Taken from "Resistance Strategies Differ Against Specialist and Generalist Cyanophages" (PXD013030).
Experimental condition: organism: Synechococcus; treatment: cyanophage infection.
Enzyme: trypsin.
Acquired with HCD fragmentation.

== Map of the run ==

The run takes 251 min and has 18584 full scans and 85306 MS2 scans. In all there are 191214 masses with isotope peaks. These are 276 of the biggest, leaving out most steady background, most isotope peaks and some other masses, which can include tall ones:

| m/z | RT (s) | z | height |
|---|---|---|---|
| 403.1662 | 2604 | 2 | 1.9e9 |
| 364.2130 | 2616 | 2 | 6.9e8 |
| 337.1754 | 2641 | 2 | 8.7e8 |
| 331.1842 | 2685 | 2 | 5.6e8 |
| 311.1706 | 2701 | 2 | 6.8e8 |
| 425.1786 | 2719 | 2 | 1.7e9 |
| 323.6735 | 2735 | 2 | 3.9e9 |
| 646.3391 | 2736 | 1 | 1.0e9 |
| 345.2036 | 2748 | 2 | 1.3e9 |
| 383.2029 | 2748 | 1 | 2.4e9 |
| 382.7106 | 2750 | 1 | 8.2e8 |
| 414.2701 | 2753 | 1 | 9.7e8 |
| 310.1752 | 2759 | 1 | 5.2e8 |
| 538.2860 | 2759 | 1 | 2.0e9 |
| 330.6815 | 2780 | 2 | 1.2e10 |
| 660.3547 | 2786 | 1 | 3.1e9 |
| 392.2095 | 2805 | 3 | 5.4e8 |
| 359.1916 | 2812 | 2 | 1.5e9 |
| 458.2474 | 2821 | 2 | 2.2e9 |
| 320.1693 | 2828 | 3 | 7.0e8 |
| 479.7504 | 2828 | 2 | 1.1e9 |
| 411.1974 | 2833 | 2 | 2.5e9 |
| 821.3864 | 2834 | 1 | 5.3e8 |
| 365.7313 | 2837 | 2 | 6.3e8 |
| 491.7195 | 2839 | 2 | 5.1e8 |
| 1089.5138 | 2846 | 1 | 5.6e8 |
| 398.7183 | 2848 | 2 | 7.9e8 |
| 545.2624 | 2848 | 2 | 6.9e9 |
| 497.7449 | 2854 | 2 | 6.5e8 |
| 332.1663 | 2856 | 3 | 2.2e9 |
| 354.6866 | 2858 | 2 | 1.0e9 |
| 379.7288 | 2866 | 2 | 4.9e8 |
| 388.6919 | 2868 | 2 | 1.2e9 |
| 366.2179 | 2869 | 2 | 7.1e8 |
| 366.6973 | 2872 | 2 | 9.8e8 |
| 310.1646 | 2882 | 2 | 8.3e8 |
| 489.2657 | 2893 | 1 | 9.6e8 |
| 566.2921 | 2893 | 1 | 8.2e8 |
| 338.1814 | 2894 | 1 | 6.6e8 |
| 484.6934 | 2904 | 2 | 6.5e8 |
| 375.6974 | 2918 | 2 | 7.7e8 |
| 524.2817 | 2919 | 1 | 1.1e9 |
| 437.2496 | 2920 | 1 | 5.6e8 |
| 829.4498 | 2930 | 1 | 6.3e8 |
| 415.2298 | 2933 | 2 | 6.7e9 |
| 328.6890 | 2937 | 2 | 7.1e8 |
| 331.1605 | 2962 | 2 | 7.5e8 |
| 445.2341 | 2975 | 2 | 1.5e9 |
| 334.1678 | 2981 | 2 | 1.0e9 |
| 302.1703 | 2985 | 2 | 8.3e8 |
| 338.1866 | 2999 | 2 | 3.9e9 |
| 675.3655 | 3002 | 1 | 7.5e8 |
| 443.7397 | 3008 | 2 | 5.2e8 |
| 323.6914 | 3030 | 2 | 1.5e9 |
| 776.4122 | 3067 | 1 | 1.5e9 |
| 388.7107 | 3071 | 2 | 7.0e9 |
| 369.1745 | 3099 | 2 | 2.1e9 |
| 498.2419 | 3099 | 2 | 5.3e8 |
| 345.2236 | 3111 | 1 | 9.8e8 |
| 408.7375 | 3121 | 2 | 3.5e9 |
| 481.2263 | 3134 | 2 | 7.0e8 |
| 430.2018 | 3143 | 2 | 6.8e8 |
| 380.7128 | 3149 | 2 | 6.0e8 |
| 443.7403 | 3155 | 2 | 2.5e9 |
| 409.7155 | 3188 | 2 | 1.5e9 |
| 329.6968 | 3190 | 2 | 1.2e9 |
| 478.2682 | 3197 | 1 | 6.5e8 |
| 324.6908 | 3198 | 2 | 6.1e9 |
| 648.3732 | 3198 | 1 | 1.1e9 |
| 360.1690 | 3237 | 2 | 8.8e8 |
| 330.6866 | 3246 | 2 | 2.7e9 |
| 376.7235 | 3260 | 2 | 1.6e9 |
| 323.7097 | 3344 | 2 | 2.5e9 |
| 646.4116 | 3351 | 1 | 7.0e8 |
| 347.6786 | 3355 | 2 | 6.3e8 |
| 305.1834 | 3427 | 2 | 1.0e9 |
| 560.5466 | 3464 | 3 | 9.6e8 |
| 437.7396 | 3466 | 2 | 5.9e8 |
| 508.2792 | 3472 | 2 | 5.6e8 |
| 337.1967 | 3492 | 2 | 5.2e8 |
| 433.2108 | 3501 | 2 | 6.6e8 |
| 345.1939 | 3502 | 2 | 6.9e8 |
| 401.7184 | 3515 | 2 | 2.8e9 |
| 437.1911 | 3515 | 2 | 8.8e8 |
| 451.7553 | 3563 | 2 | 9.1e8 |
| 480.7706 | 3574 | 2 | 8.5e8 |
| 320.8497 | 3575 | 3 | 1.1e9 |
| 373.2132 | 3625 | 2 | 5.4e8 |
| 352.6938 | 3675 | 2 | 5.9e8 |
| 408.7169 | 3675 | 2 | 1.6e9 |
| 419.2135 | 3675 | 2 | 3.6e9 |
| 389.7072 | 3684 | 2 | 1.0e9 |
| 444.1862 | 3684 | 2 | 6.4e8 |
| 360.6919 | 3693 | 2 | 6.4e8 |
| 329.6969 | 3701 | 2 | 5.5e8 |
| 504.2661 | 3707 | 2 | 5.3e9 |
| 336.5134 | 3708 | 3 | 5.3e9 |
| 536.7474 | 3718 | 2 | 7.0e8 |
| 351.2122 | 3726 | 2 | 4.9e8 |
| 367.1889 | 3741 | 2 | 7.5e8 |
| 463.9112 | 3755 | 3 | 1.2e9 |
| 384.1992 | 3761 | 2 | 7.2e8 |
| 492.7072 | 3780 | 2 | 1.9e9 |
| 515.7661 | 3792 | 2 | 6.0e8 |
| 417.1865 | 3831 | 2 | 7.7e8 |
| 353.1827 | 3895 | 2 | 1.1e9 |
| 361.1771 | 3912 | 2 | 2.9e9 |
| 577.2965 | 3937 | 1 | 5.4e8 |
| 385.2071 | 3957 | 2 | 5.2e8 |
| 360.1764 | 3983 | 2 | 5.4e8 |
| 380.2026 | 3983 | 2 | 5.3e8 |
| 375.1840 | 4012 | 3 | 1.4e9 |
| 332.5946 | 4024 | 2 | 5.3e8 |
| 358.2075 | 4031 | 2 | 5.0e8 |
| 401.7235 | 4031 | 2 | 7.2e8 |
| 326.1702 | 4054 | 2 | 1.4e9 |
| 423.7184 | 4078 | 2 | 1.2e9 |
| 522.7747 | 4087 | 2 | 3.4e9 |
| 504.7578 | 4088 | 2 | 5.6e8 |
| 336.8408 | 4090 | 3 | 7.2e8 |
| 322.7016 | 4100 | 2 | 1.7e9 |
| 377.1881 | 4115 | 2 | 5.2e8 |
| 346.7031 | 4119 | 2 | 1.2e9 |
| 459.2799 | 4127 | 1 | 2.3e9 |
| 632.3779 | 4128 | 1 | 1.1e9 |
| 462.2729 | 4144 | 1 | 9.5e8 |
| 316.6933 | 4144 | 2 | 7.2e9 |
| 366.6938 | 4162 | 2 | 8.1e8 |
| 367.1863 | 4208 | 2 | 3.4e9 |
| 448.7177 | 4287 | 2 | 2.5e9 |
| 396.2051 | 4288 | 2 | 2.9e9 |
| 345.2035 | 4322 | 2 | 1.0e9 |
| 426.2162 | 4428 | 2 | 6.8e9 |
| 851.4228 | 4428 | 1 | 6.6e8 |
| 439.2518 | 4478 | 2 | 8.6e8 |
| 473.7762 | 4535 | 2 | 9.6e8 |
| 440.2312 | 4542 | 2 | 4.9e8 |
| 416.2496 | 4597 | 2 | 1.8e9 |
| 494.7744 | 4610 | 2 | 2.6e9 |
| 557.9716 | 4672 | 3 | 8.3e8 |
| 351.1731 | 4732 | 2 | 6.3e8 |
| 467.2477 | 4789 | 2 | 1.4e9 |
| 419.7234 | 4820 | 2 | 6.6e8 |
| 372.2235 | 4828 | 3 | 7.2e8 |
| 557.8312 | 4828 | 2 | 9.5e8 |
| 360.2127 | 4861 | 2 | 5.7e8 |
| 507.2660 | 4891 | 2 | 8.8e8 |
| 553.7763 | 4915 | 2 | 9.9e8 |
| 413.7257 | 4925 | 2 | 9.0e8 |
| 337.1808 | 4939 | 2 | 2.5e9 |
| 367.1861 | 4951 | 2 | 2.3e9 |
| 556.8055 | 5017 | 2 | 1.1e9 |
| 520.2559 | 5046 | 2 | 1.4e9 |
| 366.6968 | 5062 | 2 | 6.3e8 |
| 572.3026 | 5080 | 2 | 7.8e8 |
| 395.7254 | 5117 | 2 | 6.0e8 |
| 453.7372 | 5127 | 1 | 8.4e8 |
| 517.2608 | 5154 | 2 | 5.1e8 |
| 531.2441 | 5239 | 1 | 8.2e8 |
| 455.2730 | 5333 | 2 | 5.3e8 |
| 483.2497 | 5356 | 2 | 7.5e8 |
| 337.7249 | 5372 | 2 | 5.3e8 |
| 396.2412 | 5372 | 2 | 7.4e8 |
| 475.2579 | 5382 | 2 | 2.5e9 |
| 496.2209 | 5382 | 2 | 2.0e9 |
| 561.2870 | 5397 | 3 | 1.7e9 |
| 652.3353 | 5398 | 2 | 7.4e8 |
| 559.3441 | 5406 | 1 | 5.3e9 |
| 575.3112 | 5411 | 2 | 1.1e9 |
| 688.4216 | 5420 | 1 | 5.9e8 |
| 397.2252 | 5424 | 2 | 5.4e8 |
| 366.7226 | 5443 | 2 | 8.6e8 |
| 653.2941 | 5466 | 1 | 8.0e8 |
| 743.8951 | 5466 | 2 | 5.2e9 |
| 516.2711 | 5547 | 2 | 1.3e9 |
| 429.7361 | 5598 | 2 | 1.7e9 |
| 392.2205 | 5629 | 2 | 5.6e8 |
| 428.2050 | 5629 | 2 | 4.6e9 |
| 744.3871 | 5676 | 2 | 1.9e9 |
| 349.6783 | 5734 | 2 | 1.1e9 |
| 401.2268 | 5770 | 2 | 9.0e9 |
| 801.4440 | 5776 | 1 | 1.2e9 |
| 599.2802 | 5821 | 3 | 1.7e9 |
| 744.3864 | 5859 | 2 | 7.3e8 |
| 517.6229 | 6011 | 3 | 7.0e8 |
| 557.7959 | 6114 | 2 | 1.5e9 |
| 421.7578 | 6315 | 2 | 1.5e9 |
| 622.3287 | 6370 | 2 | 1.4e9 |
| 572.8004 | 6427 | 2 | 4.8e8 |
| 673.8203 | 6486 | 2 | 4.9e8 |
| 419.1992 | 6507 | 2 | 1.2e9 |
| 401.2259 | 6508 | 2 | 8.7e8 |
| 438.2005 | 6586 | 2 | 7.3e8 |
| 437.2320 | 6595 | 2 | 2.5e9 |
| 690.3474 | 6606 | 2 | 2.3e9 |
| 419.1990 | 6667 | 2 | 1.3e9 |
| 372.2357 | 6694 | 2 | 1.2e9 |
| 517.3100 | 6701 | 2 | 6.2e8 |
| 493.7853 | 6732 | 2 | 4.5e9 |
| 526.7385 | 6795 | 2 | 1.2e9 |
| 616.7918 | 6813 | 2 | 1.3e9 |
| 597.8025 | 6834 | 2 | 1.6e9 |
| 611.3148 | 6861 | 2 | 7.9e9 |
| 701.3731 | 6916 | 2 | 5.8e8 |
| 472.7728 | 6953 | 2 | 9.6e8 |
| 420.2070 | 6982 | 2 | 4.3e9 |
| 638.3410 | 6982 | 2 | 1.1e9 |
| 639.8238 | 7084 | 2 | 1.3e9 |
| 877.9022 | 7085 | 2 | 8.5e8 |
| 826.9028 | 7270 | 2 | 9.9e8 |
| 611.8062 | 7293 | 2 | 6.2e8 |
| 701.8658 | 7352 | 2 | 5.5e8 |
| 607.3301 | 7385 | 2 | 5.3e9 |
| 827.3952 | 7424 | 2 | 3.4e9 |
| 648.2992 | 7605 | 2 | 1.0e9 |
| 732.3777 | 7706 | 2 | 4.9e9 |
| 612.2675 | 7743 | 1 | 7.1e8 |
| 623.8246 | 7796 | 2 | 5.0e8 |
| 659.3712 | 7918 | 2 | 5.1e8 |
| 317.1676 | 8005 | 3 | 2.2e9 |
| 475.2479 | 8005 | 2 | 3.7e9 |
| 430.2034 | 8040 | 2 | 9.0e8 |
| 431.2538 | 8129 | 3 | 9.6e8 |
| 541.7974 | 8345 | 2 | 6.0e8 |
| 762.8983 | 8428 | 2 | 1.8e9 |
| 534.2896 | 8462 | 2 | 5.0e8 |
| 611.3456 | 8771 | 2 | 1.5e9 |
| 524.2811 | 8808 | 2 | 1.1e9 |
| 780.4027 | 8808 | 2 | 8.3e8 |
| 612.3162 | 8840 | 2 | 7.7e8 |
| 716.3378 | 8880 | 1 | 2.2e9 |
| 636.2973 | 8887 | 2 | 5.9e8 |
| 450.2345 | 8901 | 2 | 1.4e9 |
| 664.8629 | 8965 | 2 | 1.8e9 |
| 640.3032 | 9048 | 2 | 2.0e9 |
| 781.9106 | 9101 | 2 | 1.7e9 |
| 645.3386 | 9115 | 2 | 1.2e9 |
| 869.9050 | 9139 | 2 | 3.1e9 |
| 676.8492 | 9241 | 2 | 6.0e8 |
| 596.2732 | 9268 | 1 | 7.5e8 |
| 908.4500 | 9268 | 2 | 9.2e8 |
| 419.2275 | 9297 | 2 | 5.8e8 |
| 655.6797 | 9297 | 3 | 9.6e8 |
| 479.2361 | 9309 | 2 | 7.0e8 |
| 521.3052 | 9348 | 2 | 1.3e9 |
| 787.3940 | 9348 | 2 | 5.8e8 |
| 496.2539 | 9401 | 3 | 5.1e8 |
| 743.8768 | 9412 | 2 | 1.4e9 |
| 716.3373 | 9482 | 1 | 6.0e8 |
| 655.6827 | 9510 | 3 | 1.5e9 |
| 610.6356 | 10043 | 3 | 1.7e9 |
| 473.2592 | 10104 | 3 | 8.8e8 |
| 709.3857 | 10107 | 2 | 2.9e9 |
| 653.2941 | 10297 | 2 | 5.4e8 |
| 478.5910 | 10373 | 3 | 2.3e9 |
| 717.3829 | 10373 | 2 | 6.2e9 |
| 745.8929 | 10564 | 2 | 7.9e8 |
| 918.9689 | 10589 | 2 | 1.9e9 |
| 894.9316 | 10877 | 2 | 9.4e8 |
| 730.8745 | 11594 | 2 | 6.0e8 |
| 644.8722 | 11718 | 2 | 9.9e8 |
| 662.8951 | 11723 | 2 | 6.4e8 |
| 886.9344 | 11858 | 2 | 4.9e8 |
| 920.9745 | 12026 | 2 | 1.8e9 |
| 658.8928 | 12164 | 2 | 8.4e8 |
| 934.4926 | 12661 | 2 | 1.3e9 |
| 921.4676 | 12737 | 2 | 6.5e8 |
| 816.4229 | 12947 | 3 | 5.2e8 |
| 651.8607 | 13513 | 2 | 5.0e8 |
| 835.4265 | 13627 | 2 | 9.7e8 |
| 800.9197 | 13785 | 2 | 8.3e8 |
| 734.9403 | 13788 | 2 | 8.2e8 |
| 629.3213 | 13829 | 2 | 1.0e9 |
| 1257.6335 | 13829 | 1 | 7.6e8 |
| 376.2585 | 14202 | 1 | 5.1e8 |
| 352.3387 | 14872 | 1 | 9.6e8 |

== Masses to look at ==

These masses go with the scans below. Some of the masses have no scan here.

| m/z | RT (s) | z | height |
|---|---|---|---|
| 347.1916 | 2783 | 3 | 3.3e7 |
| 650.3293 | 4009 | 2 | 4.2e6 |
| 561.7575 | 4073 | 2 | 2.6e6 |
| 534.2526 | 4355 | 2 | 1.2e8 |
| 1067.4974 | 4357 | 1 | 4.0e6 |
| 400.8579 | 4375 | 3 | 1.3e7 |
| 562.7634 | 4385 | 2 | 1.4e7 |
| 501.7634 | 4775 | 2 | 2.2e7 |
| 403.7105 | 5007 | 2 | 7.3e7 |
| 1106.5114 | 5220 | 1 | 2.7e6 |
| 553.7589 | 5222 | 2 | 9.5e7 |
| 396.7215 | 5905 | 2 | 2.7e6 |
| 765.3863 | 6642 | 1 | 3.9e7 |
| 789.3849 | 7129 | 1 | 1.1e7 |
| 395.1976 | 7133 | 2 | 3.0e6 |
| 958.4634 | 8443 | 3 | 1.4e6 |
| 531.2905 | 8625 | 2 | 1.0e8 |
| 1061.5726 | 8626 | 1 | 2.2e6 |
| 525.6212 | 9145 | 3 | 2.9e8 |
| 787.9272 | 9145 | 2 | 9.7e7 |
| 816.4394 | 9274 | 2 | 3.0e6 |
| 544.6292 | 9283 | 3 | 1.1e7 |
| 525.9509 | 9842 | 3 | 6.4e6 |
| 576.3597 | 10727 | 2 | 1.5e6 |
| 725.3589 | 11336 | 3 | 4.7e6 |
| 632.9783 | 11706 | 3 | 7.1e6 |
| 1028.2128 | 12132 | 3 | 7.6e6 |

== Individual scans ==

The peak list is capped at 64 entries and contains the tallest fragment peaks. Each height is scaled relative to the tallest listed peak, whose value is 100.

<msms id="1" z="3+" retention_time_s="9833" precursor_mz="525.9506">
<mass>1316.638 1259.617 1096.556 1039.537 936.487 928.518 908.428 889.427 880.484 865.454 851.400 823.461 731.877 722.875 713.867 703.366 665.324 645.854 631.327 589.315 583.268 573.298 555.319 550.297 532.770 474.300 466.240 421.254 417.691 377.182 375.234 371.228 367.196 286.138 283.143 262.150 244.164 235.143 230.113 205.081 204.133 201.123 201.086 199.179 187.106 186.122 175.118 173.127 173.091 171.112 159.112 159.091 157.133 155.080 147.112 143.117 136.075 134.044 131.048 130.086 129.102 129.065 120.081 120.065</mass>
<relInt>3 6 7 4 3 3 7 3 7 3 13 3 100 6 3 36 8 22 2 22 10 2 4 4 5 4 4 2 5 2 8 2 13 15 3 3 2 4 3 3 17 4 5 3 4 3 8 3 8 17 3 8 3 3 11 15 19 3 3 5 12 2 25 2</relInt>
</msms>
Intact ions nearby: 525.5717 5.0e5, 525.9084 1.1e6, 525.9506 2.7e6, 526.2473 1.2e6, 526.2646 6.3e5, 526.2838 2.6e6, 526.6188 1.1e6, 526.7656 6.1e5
Annotation: 147.112 = y1+, 204.133 = y2+, 367.196 = y3+, 583.268 = y5+, 908.428 = y8+, 532.770 = y9++, 589.315 = y10++, 645.854 = y11++, 703.366 = y12++, 731.877 = y13++, 171.112 = b2+, 286.138 = b3+, 129.102 = y1-H2O+, 130.086 = y1-NH3+, 186.122 = y2-H2O+, 187.106 = y2-NH3+, 722.875 = y13-H2O++, 143.117 = a2+, 136.075 = immonium Y
Peptide: LGDLLRPLN[+0.9840]SEYGK - 0.95

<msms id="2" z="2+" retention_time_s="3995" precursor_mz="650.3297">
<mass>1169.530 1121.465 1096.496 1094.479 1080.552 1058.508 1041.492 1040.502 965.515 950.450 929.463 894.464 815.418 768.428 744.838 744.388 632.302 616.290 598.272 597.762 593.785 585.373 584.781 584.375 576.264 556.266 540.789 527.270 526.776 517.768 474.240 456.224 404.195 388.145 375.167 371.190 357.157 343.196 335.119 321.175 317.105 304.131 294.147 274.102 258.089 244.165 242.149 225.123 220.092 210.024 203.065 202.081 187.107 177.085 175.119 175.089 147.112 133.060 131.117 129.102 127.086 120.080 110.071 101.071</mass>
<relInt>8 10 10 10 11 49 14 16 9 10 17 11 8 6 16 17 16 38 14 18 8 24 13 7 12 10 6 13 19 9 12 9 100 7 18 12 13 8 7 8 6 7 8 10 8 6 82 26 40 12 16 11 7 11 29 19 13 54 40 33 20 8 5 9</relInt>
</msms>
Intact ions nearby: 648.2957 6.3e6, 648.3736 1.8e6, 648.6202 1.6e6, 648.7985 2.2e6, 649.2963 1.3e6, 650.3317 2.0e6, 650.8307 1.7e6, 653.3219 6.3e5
Annotation: 133.060 = y1+, 220.092 = y2+, 335.119 = y3+, 616.290 = y6+, 744.388 = y7+, 815.418 = y8+, 929.463 = y9+, 1058.508 = y10+, 593.785 = y11++, 242.149 = b2+, 371.190 = b3+, 556.266 = b5+, 1080.552 = b10+, 540.789 = b10++, 202.081 = y2-H2O+, 203.065 = y2-NH3+, 317.105 = y3-H2O+, 388.145 = y4-H2O+, 598.272 = y6-H2O+, 456.224 = y9-H2O++, 1040.502 = y10-H2O+, 1041.492 = y10-NH3+, 1169.530 = y11-NH3+, 584.781 = y11-H2O++, 225.123 = b2-NH3+, 343.196 = a3+, 274.102 = internal-ADS, 101.071 = immonium Q
Peptide: IQENAKPIADSN - 0.99

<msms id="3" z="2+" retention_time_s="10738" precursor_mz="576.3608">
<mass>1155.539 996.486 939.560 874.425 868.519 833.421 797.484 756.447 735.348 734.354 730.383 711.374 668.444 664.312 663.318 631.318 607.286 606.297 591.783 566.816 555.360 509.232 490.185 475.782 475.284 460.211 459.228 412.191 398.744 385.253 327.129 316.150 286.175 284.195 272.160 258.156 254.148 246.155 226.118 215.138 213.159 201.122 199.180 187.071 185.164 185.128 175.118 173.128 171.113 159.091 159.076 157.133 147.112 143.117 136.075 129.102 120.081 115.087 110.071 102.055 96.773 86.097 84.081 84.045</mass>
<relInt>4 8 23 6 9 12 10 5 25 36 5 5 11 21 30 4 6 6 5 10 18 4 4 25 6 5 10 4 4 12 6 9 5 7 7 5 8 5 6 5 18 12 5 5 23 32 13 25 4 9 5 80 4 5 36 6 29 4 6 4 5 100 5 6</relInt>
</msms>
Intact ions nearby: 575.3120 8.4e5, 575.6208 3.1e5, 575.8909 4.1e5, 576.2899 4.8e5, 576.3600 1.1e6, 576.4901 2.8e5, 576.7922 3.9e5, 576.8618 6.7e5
Annotation: 175.118 = y1+, 385.253 = y3+, 555.360 = y5+, 668.444 = y6+, 797.484 = y7+, 868.519 = y8+, 939.560 = y9+, 213.159 = b2+, 284.195 = b3+, 185.164 = a2+, 84.045 = immonium E-H2O, 86.097 = immonium L/I, 102.055 = immonium E
Peptide: VLAAELGIPLR - 0.99

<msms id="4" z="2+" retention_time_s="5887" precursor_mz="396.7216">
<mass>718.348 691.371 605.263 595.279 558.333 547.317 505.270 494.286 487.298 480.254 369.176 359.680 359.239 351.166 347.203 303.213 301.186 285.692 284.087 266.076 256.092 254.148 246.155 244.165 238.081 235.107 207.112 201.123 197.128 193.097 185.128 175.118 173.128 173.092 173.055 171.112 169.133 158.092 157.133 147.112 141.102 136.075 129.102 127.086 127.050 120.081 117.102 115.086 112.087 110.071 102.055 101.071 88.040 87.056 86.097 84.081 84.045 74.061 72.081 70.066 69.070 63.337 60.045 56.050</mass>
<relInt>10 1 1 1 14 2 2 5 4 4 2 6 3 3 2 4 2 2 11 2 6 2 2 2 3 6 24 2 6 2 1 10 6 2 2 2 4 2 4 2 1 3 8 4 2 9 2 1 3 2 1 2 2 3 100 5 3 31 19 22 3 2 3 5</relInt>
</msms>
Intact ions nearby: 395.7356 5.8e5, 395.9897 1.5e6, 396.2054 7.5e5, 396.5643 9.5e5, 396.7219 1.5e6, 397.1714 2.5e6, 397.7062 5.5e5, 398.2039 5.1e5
Annotation: 175.118 = y1+, 246.155 = y2+, 359.239 = y3+, 487.298 = y4+, 558.333 = y5+, 235.107 = b2+, 158.092 = y1-NH3+, 60.045 = a1+, 207.112 = a2+, 157.133 = internal-LA-CO, 185.128 = internal-LA, 84.045 = immonium Q-NH3, 86.097 = immonium L/I, 101.071 = immonium Q, 112.087 = immonium R-NH3, 120.081 = immonium F
Peptide: SFAQLAR - 0.98

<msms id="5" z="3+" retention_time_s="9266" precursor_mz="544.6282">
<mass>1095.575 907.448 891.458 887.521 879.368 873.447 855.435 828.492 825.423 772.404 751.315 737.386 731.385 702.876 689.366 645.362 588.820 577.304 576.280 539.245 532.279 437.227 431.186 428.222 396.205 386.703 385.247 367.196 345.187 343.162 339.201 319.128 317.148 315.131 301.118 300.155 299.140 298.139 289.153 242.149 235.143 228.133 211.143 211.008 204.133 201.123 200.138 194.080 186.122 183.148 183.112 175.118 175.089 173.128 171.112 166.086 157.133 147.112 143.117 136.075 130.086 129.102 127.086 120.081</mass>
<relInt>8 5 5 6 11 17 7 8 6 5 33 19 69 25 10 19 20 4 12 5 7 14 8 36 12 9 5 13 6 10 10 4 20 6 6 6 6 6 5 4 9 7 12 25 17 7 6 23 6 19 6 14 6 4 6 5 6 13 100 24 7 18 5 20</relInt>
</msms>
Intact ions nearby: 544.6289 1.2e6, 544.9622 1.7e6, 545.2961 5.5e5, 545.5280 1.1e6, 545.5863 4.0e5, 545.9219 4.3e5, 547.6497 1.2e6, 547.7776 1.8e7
Compared with scan 1, the neutral mass is about 56.03 Da heavier. Shared peaks include that scan's y1+, y2+ and y3+. Shifted by that mass, divided by the ion's charge: scan 1's y12++ to 731.385 (y13++ here).
Annotation: 147.112 = y1+, 204.133 = y2+, 367.196 = y3+, 907.448 = y8+, 532.279 = y9++, 588.820 = y10++, 645.362 = y11++, 702.876 = y12++, 731.385 = y13++, 171.112 = b1+, 228.133 = b2+, 343.162 = b3+, 129.102 = y1-H2O+, 130.086 = y1-NH3+, 186.122 = y2-H2O+, 143.117 = a1+, 200.138 = a2+, 183.148 = internal-PL-CO, 211.143 = internal-PL, 136.075 = immonium Y
Peptide: [+57.0215]-LGDLLRPLNSEYGK - 0.80

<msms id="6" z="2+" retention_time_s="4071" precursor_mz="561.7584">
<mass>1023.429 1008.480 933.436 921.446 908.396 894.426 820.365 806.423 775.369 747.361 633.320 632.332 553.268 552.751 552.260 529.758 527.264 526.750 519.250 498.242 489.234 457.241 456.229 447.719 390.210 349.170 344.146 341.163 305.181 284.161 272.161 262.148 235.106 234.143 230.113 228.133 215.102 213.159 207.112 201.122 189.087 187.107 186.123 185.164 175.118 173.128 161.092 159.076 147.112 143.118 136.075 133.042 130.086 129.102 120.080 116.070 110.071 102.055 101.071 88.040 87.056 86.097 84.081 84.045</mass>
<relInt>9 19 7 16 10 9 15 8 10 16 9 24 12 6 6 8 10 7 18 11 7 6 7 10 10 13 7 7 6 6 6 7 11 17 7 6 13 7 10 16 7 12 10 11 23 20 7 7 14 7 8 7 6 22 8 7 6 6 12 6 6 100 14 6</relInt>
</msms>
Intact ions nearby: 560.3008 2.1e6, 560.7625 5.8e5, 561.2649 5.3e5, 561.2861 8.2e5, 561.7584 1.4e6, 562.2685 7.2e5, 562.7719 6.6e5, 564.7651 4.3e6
Annotation: 175.118 = y1+, 262.148 = y2+, 390.210 = y3+, 519.250 = y4+, 632.332 = y5+, 1023.429 = y8+, 215.102 = b2+, 344.146 = b3+, 187.107 = a2+, 529.758 = parent-CH4SO++, 552.751 = parent-H2O++, 84.045 = immonium E-H2O, 86.097 = immonium L/I, 88.040 = immonium D, 101.071 = immonium Q, 102.055 = immonium E
Peptide: VDEM[+15.9949]LEQSR - 0.99

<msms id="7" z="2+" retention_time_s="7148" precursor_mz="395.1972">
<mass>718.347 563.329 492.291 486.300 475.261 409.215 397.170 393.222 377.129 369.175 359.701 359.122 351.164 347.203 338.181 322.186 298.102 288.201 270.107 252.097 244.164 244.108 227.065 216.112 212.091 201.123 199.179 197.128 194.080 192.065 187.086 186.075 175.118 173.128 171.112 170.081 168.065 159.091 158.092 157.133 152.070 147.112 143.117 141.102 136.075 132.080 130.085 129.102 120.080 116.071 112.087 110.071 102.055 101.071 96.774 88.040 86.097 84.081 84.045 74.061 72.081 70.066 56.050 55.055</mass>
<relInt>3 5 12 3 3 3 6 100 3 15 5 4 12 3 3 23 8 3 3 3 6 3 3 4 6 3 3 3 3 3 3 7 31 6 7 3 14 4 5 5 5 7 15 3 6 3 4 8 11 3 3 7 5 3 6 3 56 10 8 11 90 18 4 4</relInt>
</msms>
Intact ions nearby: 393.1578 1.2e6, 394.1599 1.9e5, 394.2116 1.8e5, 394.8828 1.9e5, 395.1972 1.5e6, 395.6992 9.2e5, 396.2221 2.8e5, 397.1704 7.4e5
Annotation: 175.118 = y1+, 322.186 = y2+, 393.222 = y3+, 492.291 = y4+, 563.329 = y5+, 227.065 = b2+, 298.102 = b3+, 397.170 = b4+, 158.092 = y1-NH3+, 475.261 = y4-NH3+, 84.045 = a1+, 270.107 = a3+, 369.175 = a4+, 143.117 = internal-AV-CO, 171.112 = internal-AV, 72.081 = immonium V, 88.040 = immonium D, 101.071 = immonium Q, 112.087 = immonium R-NH3, 120.080 = immonium F
Peptide: [-17.0265]-QDAVAFR - 0.99

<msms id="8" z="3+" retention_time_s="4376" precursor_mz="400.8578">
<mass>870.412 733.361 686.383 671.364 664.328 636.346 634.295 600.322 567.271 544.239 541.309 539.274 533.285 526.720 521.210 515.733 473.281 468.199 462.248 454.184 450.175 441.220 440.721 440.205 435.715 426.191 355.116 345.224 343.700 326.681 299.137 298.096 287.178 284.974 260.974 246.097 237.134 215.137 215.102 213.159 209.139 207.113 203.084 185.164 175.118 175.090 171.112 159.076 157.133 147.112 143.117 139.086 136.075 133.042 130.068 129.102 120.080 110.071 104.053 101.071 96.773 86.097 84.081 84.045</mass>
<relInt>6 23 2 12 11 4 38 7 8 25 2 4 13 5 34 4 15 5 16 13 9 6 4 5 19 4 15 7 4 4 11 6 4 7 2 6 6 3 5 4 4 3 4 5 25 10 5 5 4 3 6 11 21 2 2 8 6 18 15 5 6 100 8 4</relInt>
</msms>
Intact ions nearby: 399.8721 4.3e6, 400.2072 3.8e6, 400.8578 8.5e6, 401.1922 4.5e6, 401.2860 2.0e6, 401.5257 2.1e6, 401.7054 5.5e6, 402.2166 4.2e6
Annotation: 175.118 = y1+, 450.175 = y3+, 521.210 = y4+, 634.295 = y5+, 733.361 = y6+, 870.412 = y7+, 435.715 = y7++, 515.733 = y8++, 544.239 = y9++, 171.112 = b2+, 468.199 = b4+, 567.271 = b5+, 143.117 = a2+, 440.205 = a4+, 539.274 = a5+, 185.164 = internal-VI-CO, 209.139 = internal-HV-CO, 213.159 = internal-VI, 237.134 = internal-HV, 298.096 = internal-C[+57.0215]H, 355.116 = internal-GC[+57.0215]H, 454.184 = internal-GC[+57.0215]HV, 86.097 = immonium L/I, 110.071 = immonium H, 133.042 = immonium C(cam)
Peptide: LGC[+57.0215]HVIAC[+57.0215]DR - 0.80 or IGC[+57.0215]HVIAC[+57.0215]DR - 0.15
These differ only by I and L, which have the same mass.

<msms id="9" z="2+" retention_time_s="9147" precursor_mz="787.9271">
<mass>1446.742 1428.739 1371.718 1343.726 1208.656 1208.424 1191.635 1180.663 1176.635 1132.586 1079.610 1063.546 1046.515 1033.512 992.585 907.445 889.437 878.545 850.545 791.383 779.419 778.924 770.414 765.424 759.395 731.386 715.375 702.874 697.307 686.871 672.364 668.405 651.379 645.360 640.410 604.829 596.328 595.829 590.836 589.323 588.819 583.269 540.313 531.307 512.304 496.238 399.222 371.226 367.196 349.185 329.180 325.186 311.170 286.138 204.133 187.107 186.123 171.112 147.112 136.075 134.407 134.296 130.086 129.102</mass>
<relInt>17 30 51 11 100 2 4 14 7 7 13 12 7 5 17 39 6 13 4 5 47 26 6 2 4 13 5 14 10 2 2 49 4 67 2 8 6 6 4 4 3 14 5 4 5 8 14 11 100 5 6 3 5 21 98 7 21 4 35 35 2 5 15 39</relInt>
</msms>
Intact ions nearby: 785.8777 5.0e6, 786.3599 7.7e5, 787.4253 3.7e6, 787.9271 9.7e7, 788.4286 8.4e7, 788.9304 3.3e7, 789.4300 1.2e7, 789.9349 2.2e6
Relative to scan 1, this peptide measures about 0.99 Da lighter. The peaks in common include that scan's b2+, b3+, y1+, y2+, y3+ and y5+. Shifted by that mass, divided by the ion's charge: scan 1's y8+ to 907.445, y10++ to 588.819, y11++ to 645.360, y12++ to 702.874, y13++ to 731.386.
Annotation: 147.112 = y1+, 204.133 = y2+, 367.196 = y3+, 496.238 = y4+, 583.269 = y5+, 697.307 = y6+, 907.445 = y8+, 1063.546 = y9+, 1176.635 = y10+, 588.819 = y10++, 645.360 = y11++, 702.874 = y12++, 731.386 = y13++, 171.112 = b2+, 286.138 = b3+, 399.222 = b4+, 512.304 = b5+, 668.405 = b6+, 878.545 = b8+, 992.585 = b9+, 1079.610 = b10+, 540.313 = b10++, 1208.656 = b11+, 604.829 = b11++, 1371.718 = b12+, 1428.739 = b13+, 129.102 = y1-H2O+, 130.086 = y1-NH3+, 186.123 = y2-H2O+, 187.107 = y2-NH3+, 349.185 = y3-H2O+, 889.437 = y8-H2O+, 1046.515 = y9-NH3+, 651.379 = b6-NH3+, 531.307 = b10-H2O++, 1191.635 = b11-NH3+, 595.829 = b11-H2O++, 371.226 = a4+, 640.410 = a6+, 850.545 = a8+, 1180.663 = a11+, 1343.726 = a12+, 778.924 = parent-H2O++, 779.419 = parent-NH3++, 325.186 = internal-PLN, 136.075 = immonium Y, 589.323 = y10++ M+1, 596.328 = b11-H2O++ M+1
Peptide: LGDLLRPLNSEYGK - 0.99

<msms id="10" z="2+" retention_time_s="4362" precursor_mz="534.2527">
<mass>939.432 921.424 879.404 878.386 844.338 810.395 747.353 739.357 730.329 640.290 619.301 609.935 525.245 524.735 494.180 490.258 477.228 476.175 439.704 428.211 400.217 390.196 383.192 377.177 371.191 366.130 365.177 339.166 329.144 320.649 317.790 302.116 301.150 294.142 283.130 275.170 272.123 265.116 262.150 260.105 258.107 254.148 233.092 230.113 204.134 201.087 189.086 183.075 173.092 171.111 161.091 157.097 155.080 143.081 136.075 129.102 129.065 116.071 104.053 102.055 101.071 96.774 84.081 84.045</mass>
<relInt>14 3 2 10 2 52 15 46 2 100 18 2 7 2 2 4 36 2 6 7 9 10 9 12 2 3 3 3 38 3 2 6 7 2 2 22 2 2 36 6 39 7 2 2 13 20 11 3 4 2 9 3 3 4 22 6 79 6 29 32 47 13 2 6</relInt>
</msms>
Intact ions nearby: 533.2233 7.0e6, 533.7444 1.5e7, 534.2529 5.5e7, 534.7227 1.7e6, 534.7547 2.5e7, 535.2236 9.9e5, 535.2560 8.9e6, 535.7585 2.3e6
Annotation: 204.134 = y2+, 275.170 = y3+, 390.196 = y4+, 477.228 = y5+, 640.290 = y6+, 320.649 = y6++, 739.357 = y7+, 810.395 = y8+, 939.432 = y9+, 129.065 = b2+, 258.107 = b3+, 329.144 = b4+, 428.211 = b5+, 129.102 = y1-H2O+, 921.424 = y9-H2O+, 101.071 = a2+, 230.113 = a3+, 301.150 = a4+, 400.217 = a5+, 525.245 = parent-H2O++, 171.111 = internal-AV, 173.092 = internal-AE-CO, 183.075 = internal-AE-H2O, 201.087 = internal-AE, 272.123 = internal-AEA, 366.130 = internal-YSD, 371.191 = internal-AEAV, 84.045 = immonium E-H2O, 84.081 = immonium K-NH3, 102.055 = immonium E, 136.075 = immonium Y
Peptide: GAEAVYSDAGK - 0.99

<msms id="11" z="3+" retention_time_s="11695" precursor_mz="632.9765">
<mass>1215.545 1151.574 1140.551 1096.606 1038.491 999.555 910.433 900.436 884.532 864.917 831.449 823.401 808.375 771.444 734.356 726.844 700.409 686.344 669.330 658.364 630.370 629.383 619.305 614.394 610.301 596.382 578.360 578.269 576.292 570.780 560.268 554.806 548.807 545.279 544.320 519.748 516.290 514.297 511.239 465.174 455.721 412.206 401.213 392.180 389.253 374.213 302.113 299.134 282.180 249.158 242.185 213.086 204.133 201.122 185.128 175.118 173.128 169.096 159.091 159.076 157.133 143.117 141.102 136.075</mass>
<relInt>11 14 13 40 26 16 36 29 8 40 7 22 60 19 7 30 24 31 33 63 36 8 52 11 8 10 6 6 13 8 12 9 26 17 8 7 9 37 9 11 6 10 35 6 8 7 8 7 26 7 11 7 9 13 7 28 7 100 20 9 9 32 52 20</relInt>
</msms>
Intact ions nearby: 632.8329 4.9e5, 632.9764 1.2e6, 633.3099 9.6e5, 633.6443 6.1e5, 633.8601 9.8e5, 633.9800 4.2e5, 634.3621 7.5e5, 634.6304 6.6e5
Annotation: 175.118 = y1+, 401.213 = y3+, 514.297 = y4+, 686.344 = y6+, 823.401 = y7+, 412.206 = y7++, 910.433 = y8+, 455.721 = y8++, 1038.491 = y9+, 519.748 = y9++, 1151.574 = y10+, 576.292 = y10++, 669.330 = y11++, 726.844 = y12++, 808.375 = y13++, 864.917 = y14++, 900.436 = y15++, 169.096 = b2+, 282.180 = b3+, 560.268 = b5+, 511.239 = y9-NH3++, 141.102 = a2+, 157.133 = internal-AI-CO, 185.128 = internal-AI, 302.113 = internal-DW, 392.180 = internal-IYD, 465.174 = internal-YDW, 136.075 = immonium Y, 159.091 = immonium W
Peptide: PAIYDWLQSHGDIPER - 0.99

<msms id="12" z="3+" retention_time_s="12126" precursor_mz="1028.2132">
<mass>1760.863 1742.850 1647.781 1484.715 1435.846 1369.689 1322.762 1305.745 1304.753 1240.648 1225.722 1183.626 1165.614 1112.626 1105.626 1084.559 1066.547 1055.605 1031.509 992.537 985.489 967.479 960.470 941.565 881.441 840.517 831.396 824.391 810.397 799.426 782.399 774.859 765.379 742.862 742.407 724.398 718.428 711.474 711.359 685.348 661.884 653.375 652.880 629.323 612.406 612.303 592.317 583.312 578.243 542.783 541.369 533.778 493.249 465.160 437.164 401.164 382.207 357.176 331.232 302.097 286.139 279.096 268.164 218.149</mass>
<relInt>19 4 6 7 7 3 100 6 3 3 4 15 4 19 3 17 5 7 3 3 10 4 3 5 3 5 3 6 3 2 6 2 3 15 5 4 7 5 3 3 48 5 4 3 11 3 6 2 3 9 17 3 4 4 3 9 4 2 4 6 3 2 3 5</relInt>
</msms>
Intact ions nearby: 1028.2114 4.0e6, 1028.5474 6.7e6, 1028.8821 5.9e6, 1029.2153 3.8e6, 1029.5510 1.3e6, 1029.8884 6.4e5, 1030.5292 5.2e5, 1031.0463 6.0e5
Annotation: 218.149 = y2+, 331.232 = y3+, 541.369 = y5+, 612.406 = y6+, 711.474 = y7+, 840.517 = y8+, 941.565 = y9+, 1055.605 = y10+, 1112.626 = y11+, 1322.762 = y13+, 661.884 = y13++, 1435.846 = y14+, 718.428 = y14++, 357.176 = b3+, 629.323 = b5+, 742.407 = b6+, 799.426 = b7+, 985.489 = b9+, 493.249 = b9++, 1084.559 = b10+, 542.783 = b10++, 1183.626 = b11+, 592.317 = b11++, 1240.648 = b12+, 1369.689 = b13+, 685.348 = b13++, 1484.715 = b14+, 742.862 = b14++, 1647.781 = b15+, 824.391 = b15++, 1760.863 = b16+, 1304.753 = y13-H2O+, 1305.745 = y13-NH3+, 652.880 = y13-H2O++, 653.375 = y13-NH3++, 724.398 = b6-H2O+, 782.399 = b7-NH3+, 967.479 = b9-H2O+, 1066.547 = b10-H2O+, 533.778 = b10-H2O++, 1165.614 = b11-H2O+, 583.312 = b11-H2O++, 1742.850 = b16-H2O+, 268.164 = internal-PLG, 279.096 = internal-DY, 286.139 = internal-GEV, 302.097 = internal-GED, 382.207 = internal-PLGN, 401.164 = internal-VGED, 465.160 = internal-GEDY
Peptide: EQVK[+57.0215]SLGGEVVGEDYLPLGNTEVAPIIAK - 0.70

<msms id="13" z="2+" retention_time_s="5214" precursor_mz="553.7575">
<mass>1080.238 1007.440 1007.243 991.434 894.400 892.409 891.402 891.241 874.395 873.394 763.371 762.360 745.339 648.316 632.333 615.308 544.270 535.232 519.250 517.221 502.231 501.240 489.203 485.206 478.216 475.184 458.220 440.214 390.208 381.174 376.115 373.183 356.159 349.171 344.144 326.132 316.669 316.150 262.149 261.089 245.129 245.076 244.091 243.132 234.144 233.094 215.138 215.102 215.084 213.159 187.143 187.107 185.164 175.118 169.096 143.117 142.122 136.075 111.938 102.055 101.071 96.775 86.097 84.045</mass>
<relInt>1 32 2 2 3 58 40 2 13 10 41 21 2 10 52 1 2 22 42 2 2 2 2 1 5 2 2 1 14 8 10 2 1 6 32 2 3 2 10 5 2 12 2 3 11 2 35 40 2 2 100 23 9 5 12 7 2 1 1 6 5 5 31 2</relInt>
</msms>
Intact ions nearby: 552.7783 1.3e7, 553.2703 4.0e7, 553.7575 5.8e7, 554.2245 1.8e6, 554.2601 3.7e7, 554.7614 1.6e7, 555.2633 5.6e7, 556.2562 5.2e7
Relative to scan 6, the neutral mass is about 16.00 Da lighter. Shared peaks include that scan's b2+, b3+, y1+, y2+, y3+, y4+ and y5+. Moved by the same mass: scan 6's y8+ to 1007.440.
Annotation: 175.118 = y1+, 262.149 = y2+, 390.208 = y3+, 519.250 = y4+, 632.333 = y5+, 316.669 = y5++, 763.371 = y6+, 892.409 = y7+, 1007.440 = y8+, 215.102 = b2+, 344.144 = b3+, 475.184 = b4+, 373.183 = y3-NH3+, 501.240 = y4-H2O+, 615.308 = y5-NH3+, 874.395 = y7-H2O+, 326.132 = b3-H2O+, 187.107 = a2+, 316.150 = a3+, 215.138 = internal-LE-CO, 233.094 = internal-EM-CO, 243.132 = internal-LE, 245.076 = internal-DE, 245.129 = internal-ML, 261.089 = internal-EM, 376.115 = internal-DEM, 458.220 = internal-LEQS, 489.203 = internal-DEML, 502.231 = internal-MLEQ, 84.045 = immonium E-H2O, 86.097 = immonium L/I, 101.071 = immonium Q, 102.055 = immonium E
Peptide: VDEMLEQSR - 0.99

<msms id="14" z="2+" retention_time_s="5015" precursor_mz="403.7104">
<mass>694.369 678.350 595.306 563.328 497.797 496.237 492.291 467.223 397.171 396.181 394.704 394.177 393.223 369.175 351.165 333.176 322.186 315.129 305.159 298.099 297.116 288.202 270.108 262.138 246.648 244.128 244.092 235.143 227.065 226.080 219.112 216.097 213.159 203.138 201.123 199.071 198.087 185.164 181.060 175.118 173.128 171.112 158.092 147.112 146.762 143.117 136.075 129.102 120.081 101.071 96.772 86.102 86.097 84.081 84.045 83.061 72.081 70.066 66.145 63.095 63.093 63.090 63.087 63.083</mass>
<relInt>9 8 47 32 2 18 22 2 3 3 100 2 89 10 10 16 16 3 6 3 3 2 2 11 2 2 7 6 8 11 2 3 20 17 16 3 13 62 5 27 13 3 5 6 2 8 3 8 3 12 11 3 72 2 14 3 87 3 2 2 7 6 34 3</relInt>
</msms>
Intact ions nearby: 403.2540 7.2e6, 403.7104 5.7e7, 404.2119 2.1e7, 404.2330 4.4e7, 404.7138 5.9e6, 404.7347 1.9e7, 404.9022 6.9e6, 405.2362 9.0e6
Against scan 7, this peptide measures about 17.03 Da heavier. The peaks in common include that scan's y1+, y2+, y3+, y4+ and y5+. Shifted by that mass: scan 7's b2+ to 244.092, b3+ to 315.129.
Annotation: 175.118 = y1+, 322.186 = y2+, 393.223 = y3+, 492.291 = y4+, 246.648 = y4++, 563.328 = y5+, 678.350 = y6+, 244.092 = b2+, 315.129 = b3+, 158.092 = y1-NH3+, 305.159 = y2-NH3+, 226.080 = b2-H2O+, 227.065 = b2-NH3+, 297.116 = b3-H2O+, 298.099 = b3-NH3+, 397.171 = b4-NH3+, 467.223 = b5-H2O+, 101.071 = a1+, 216.097 = a2+, 394.704 = parent-H2O++, 143.117 = internal-AV-CO, 171.112 = internal-AV, 219.112 = internal-AF, 72.081 = immonium V, 84.045 = immonium Q-NH3, 120.081 = immonium F
Peptide: QDAVAFR - 0.99

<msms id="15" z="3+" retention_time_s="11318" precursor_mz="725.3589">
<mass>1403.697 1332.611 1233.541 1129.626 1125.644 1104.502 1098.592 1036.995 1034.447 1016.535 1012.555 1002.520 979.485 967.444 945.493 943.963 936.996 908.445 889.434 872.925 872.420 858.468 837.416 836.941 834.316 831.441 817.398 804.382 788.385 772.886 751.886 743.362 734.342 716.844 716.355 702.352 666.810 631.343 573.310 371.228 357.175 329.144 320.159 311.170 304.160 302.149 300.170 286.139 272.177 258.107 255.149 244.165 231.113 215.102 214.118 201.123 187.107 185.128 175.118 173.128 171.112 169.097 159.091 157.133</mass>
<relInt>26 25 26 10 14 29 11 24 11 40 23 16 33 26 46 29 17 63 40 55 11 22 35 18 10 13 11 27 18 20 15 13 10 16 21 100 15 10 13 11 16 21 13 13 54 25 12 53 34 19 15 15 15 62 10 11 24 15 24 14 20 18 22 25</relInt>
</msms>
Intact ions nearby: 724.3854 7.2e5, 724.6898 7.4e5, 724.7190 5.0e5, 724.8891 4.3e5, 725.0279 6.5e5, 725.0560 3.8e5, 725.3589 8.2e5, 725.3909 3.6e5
Annotation: no assignments
Peptide: no confident match

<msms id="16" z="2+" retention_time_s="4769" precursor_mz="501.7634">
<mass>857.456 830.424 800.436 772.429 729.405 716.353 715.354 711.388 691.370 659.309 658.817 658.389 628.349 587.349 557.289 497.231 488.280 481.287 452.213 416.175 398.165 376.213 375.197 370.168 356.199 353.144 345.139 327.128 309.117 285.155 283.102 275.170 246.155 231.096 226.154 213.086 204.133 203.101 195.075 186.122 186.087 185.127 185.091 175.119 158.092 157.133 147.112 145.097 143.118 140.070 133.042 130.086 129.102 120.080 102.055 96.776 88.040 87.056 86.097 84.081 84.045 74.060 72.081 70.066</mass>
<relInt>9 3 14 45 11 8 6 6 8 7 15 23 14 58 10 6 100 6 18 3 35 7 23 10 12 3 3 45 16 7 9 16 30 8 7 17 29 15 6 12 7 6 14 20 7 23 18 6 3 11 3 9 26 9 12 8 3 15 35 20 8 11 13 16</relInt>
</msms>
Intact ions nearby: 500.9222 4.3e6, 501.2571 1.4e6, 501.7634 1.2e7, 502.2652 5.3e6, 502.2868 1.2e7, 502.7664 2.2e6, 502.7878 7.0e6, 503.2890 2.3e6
Annotation: 175.119 = y1+, 246.155 = y2+, 375.197 = y3+, 488.280 = y4+, 587.349 = y5+, 658.389 = y6+, 772.429 = y7+, 231.096 = b2+, 345.139 = b3+, 416.175 = b4+, 158.092 = y1-NH3+, 213.086 = b2-H2O+, 327.128 = b3-H2O+, 398.165 = b4-H2O+, 497.231 = b5-H2O+, 102.055 = a1+, 203.101 = a2+, 186.087 = internal-NA, 285.155 = internal-NAV, 72.081 = immonium V, 74.060 = immonium T, 84.045 = immonium E-H2O, 86.097 = immonium L/I, 87.056 = immonium N
Peptide: ETNAVLEAR - 0.99

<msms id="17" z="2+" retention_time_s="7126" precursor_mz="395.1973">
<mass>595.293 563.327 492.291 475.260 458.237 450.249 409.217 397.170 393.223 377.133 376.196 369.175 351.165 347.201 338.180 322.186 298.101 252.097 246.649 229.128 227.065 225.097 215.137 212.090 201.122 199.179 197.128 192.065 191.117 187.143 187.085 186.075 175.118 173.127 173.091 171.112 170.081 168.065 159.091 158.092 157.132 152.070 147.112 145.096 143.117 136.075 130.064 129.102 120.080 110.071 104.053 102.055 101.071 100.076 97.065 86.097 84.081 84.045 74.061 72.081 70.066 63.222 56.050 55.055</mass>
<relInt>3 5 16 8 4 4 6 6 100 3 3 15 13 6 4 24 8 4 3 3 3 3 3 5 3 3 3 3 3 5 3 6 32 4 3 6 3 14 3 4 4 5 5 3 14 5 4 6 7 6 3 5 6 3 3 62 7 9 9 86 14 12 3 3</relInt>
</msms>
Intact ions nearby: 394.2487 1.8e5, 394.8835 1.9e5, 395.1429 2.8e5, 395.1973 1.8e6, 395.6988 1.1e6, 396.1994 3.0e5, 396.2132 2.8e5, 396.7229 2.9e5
Same precursor as scan 7 and at about the same time. Shared peaks include scan 7's b2+, b3+, b4+, y1+, y2+, y3+, y4+ and y5+.
Annotation: 175.118 = y1+, 322.186 = y2+, 393.223 = y3+, 492.291 = y4+, 246.649 = y4++, 563.327 = y5+, 227.065 = b2+, 298.101 = b3+, 397.170 = b4+, 158.092 = y1-NH3+, 376.196 = y3-NH3+, 475.260 = y4-NH3+, 84.045 = a1+, 369.175 = a4+, 143.117 = internal-AV-CO, 171.112 = internal-AV, 72.081 = immonium V, 101.071 = immonium Q, 120.080 = immonium F
Peptide: [-17.0265]-QDAVAFR - 0.99

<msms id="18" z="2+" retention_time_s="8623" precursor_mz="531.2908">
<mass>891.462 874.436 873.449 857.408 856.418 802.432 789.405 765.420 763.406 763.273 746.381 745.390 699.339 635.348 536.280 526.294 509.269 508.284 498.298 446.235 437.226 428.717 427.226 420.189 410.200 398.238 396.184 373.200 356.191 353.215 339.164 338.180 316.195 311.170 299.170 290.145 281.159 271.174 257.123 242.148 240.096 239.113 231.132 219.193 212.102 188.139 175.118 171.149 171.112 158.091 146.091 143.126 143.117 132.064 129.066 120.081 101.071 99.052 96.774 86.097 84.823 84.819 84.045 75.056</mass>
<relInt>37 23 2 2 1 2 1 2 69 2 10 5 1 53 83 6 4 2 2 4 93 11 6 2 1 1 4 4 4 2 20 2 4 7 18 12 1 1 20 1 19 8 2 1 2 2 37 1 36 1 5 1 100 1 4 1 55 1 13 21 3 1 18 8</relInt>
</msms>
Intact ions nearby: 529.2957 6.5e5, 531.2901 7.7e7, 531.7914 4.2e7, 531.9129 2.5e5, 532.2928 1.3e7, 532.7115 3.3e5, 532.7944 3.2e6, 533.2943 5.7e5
Annotation: 175.118 = y1+, 290.145 = y2+, 536.280 = y4+, 635.348 = y5+, 763.406 = y6+, 891.462 = y7+, 446.235 = y7++, 171.112 = b2+, 299.170 = b3+, 427.226 = b4+, 526.294 = b5+, 158.091 = y1-NH3+, 420.189 = y3-NH3+, 745.390 = y6-H2O+, 746.381 = y6-NH3+, 373.200 = y6-H2O++, 873.449 = y7-H2O+, 874.436 = y7-NH3+, 437.226 = y7-H2O++, 281.159 = b3-H2O+, 410.200 = b4-NH3+, 508.284 = b5-H2O+, 509.269 = b5-NH3+, 143.117 = a2+, 271.174 = a3+, 498.298 = a5+, 242.148 = internal-IQ, 257.123 = internal-QQ, 356.191 = internal-QQV, 84.045 = immonium Q-NH3, 86.097 = immonium L/I, 101.071 = immonium Q, 120.081 = immonium F
Peptide: GIQQVVFDR - 0.99

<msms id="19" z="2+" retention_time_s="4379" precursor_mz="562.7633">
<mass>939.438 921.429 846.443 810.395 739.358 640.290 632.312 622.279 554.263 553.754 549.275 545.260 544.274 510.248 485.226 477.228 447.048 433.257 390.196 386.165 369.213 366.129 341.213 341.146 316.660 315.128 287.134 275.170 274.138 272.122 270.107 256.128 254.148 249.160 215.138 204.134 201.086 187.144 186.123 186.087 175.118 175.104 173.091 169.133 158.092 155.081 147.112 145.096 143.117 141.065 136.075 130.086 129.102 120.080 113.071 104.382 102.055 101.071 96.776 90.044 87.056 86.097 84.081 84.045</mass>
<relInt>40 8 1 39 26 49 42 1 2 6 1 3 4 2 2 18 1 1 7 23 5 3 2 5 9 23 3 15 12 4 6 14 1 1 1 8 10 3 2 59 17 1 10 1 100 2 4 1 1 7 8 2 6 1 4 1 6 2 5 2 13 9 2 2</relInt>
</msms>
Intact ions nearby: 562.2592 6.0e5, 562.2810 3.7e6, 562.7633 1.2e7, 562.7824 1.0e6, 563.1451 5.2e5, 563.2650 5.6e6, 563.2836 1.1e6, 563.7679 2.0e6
Against scan 10, the neutral mass is about 57.02 Da heavier. Recurring here: scan 10's y2+, y3+, y4+, y5+, y6+, y7+, y8+ and y9+. Shifted by that mass: scan 10's b2+ to 186.087, b3+ to 315.128, b4+ to 386.165.
Annotation: 147.112 = y1+, 204.134 = y2+, 275.170 = y3+, 390.196 = y4+, 477.228 = y5+, 640.290 = y6+, 739.358 = y7+, 810.395 = y8+, 939.438 = y9+, 186.087 = b2+, 315.128 = b3+, 386.165 = b4+, 129.102 = y1-H2O+, 130.086 = y1-NH3+, 186.123 = y2-H2O+, 622.279 = y6-H2O+, 921.429 = y9-H2O+, 87.056 = a1+, 158.092 = a2+, 287.134 = a3+, 553.754 = parent-H2O++, 173.091 = internal-AE-CO, 201.086 = internal-AE, 272.122 = internal-AEA, 366.129 = internal-YSD, 84.045 = immonium E-H2O, 84.081 = immonium K-NH3, 102.055 = immonium E, 136.075 = immonium Y
Peptide: [+57.0215]-GAEAVYSDAGK - 0.70

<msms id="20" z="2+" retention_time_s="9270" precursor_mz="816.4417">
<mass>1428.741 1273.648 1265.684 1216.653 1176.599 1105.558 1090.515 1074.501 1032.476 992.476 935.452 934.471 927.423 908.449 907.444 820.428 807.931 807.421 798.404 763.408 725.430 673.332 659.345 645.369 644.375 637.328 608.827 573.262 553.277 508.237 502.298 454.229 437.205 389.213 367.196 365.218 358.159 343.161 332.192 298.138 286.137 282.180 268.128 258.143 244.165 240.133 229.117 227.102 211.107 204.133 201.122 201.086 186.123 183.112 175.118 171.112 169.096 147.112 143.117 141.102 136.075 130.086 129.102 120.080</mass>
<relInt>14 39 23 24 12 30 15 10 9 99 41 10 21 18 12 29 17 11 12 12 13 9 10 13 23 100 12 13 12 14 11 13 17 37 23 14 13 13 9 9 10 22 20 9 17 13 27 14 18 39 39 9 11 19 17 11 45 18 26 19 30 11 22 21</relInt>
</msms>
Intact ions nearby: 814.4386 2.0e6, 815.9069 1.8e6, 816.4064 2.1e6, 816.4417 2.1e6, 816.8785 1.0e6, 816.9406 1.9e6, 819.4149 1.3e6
Annotation: 147.112 = y1+, 204.133 = y2+, 367.196 = y3+, 907.444 = y8+, 454.229 = y8++, 645.369 = y11++, 171.112 = b1+, 343.161 = b3+, 725.430 = b6+, 1265.684 = b11+, 1428.741 = b12+, 129.102 = y1-H2O+, 130.086 = y1-NH3+, 186.123 = y2-H2O+, 143.117 = a1+, 807.931 = parent-NH3++, 286.137 = internal-GDL, 136.075 = immonium Y
Peptide: [+57.0215]-LGDLLRPLNSEYGK - 0.20 or LGD[+57.0215]LLRPLNSEYGK - 0.15
Too few site-determining ions to place the modification firmly.

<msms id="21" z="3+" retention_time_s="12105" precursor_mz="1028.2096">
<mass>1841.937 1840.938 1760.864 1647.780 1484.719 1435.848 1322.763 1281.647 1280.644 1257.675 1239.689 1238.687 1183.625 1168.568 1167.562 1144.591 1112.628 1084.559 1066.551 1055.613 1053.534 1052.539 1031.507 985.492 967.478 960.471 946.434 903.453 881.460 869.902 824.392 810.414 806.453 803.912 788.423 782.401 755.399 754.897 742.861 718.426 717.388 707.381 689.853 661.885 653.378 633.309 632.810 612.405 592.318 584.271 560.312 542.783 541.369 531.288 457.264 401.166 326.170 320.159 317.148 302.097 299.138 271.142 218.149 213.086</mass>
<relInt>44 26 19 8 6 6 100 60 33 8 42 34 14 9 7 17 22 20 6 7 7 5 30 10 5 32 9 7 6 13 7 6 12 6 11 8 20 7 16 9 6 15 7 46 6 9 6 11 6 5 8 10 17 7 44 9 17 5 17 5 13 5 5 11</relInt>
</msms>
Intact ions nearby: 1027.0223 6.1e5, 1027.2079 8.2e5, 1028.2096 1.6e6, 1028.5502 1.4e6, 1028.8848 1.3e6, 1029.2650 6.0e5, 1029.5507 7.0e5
Annotation: 218.149 = y2+, 541.369 = y5+, 612.405 = y6+, 1055.613 = y10+, 1112.628 = y11+, 1322.763 = y13+, 661.885 = y13++, 1435.848 = y14+, 718.426 = y14++, 985.492 = b9+, 1084.559 = b10+, 542.783 = b10++, 1183.625 = b11+, 592.318 = b11++, 1484.719 = b14+, 742.861 = b14++, 1647.780 = b15+, 824.392 = b15++, 1760.864 = b16+, 653.378 = y13-NH3++, 782.401 = b7-NH3+, 967.478 = b9-H2O+, 1066.551 = b10-H2O+, 302.097 = internal-GED, 401.166 = internal-VGED
Peptide: EQVK[+57.0215]SLGGEVVGEDYLPLGNTEVAPIIAK - 0.20 or E[+57.0215]QVKSLGGEVVGEDYLPLGNTEVAPIIAK - 0.05 or EQVKSLGGE[+57.0215]VVGEDYLPLGNTEVAPIIAK - 0.05
Too few site-determining ions to place the modification firmly.

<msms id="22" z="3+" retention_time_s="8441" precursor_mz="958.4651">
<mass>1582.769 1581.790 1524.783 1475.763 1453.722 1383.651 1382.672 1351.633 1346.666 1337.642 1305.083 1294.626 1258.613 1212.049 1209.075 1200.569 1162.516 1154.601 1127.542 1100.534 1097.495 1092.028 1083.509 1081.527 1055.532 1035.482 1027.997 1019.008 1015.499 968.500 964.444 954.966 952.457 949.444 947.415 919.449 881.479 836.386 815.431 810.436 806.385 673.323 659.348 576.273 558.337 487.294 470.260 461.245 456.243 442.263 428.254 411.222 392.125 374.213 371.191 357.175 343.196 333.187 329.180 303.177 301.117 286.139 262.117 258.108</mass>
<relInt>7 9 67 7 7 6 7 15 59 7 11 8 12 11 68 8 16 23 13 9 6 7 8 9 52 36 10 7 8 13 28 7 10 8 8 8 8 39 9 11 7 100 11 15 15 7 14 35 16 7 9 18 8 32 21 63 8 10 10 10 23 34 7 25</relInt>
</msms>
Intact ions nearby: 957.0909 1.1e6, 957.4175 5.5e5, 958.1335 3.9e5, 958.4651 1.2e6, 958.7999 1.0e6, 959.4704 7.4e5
Annotation: no assignments
Peptide: none found

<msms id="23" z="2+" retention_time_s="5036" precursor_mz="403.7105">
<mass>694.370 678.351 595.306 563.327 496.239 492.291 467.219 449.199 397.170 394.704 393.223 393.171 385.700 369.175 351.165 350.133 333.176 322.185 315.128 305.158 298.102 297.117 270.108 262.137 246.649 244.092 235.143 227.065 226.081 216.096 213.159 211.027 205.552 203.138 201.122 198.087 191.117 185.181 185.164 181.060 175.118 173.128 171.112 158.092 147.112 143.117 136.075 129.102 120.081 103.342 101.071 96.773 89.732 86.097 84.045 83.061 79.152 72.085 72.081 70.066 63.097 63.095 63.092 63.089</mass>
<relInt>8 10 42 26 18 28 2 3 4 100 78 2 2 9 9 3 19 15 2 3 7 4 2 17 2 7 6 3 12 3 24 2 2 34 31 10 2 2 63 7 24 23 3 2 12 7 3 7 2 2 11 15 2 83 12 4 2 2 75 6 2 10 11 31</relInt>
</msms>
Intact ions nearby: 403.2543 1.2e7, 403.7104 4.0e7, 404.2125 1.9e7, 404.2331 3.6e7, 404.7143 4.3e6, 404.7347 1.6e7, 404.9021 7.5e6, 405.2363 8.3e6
Same precursor as scan 14 and at about the same time. The peaks in common include that scan's b3+, y1+, y2+, y3+, y4+, y4++, y5+ and y6+.
Annotation: 175.118 = y1+, 322.185 = y2+, 393.223 = y3+, 492.291 = y4+, 246.649 = y4++, 563.327 = y5+, 678.351 = y6+, 244.092 = b2+, 315.128 = b3+, 158.092 = y1-NH3+, 305.158 = y2-NH3+, 226.081 = b2-H2O+, 227.065 = b2-NH3+, 297.117 = b3-H2O+, 298.102 = b3-NH3+, 397.170 = b4-NH3+, 467.219 = b5-H2O+, 101.071 = a1+, 216.096 = a2+, 394.704 = parent-H2O++, 143.117 = internal-AV-CO, 171.112 = internal-AV, 72.081 = immonium V, 84.045 = immonium Q-NH3, 120.081 = immonium F
Peptide: QDAVAFR - 0.99

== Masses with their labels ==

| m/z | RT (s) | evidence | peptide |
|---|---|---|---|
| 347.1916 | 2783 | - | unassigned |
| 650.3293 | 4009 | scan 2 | IQENAKPIADSN |
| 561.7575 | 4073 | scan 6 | VDEM[+15.9949]LEQSR |
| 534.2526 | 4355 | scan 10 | GAEAVYSDAGK |
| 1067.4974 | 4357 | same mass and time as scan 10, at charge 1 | GAEAVYSDAGK |
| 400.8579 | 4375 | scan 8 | LGC[+57.0215]HVIAC[+57.0215]DR (I or L uncertain) |
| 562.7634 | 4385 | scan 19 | [+57.0215]-GAEAVYSDAGK (uncertain) |
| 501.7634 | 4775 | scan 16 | ETNAVLEAR |
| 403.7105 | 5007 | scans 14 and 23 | QDAVAFR |
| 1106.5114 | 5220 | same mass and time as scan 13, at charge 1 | VDEMLEQSR |
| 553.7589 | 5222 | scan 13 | VDEMLEQSR |
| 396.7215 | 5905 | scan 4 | SFAQLAR |
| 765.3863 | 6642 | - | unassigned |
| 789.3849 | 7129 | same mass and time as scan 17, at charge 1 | [-17.0265]-QDAVAFR |
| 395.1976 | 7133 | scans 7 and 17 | [-17.0265]-QDAVAFR |
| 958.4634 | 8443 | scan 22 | unassigned |
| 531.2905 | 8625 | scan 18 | GIQQVVFDR |
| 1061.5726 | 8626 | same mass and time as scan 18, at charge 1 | GIQQVVFDR |
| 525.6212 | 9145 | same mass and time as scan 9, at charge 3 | LGDLLRPLNSEYGK |
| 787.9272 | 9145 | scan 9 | LGDLLRPLNSEYGK |
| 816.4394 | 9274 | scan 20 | [+57.0215]-LGDLLRPLNSEYGK (only a guess) |
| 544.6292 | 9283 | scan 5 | [+57.0215]-LGDLLRPLNSEYGK (uncertain) |
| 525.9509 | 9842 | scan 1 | LGDLLRPLN[+0.9840]SEYGK |
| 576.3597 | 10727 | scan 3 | VLAAELGIPLR |
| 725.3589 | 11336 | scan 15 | unassigned |
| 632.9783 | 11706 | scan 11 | PAIYDWLQSHGDIPER |
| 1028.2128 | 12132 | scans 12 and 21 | EQVK[+57.0215]SLGGEVVGEDYLPLGNTEVAPIIAK (uncertain) |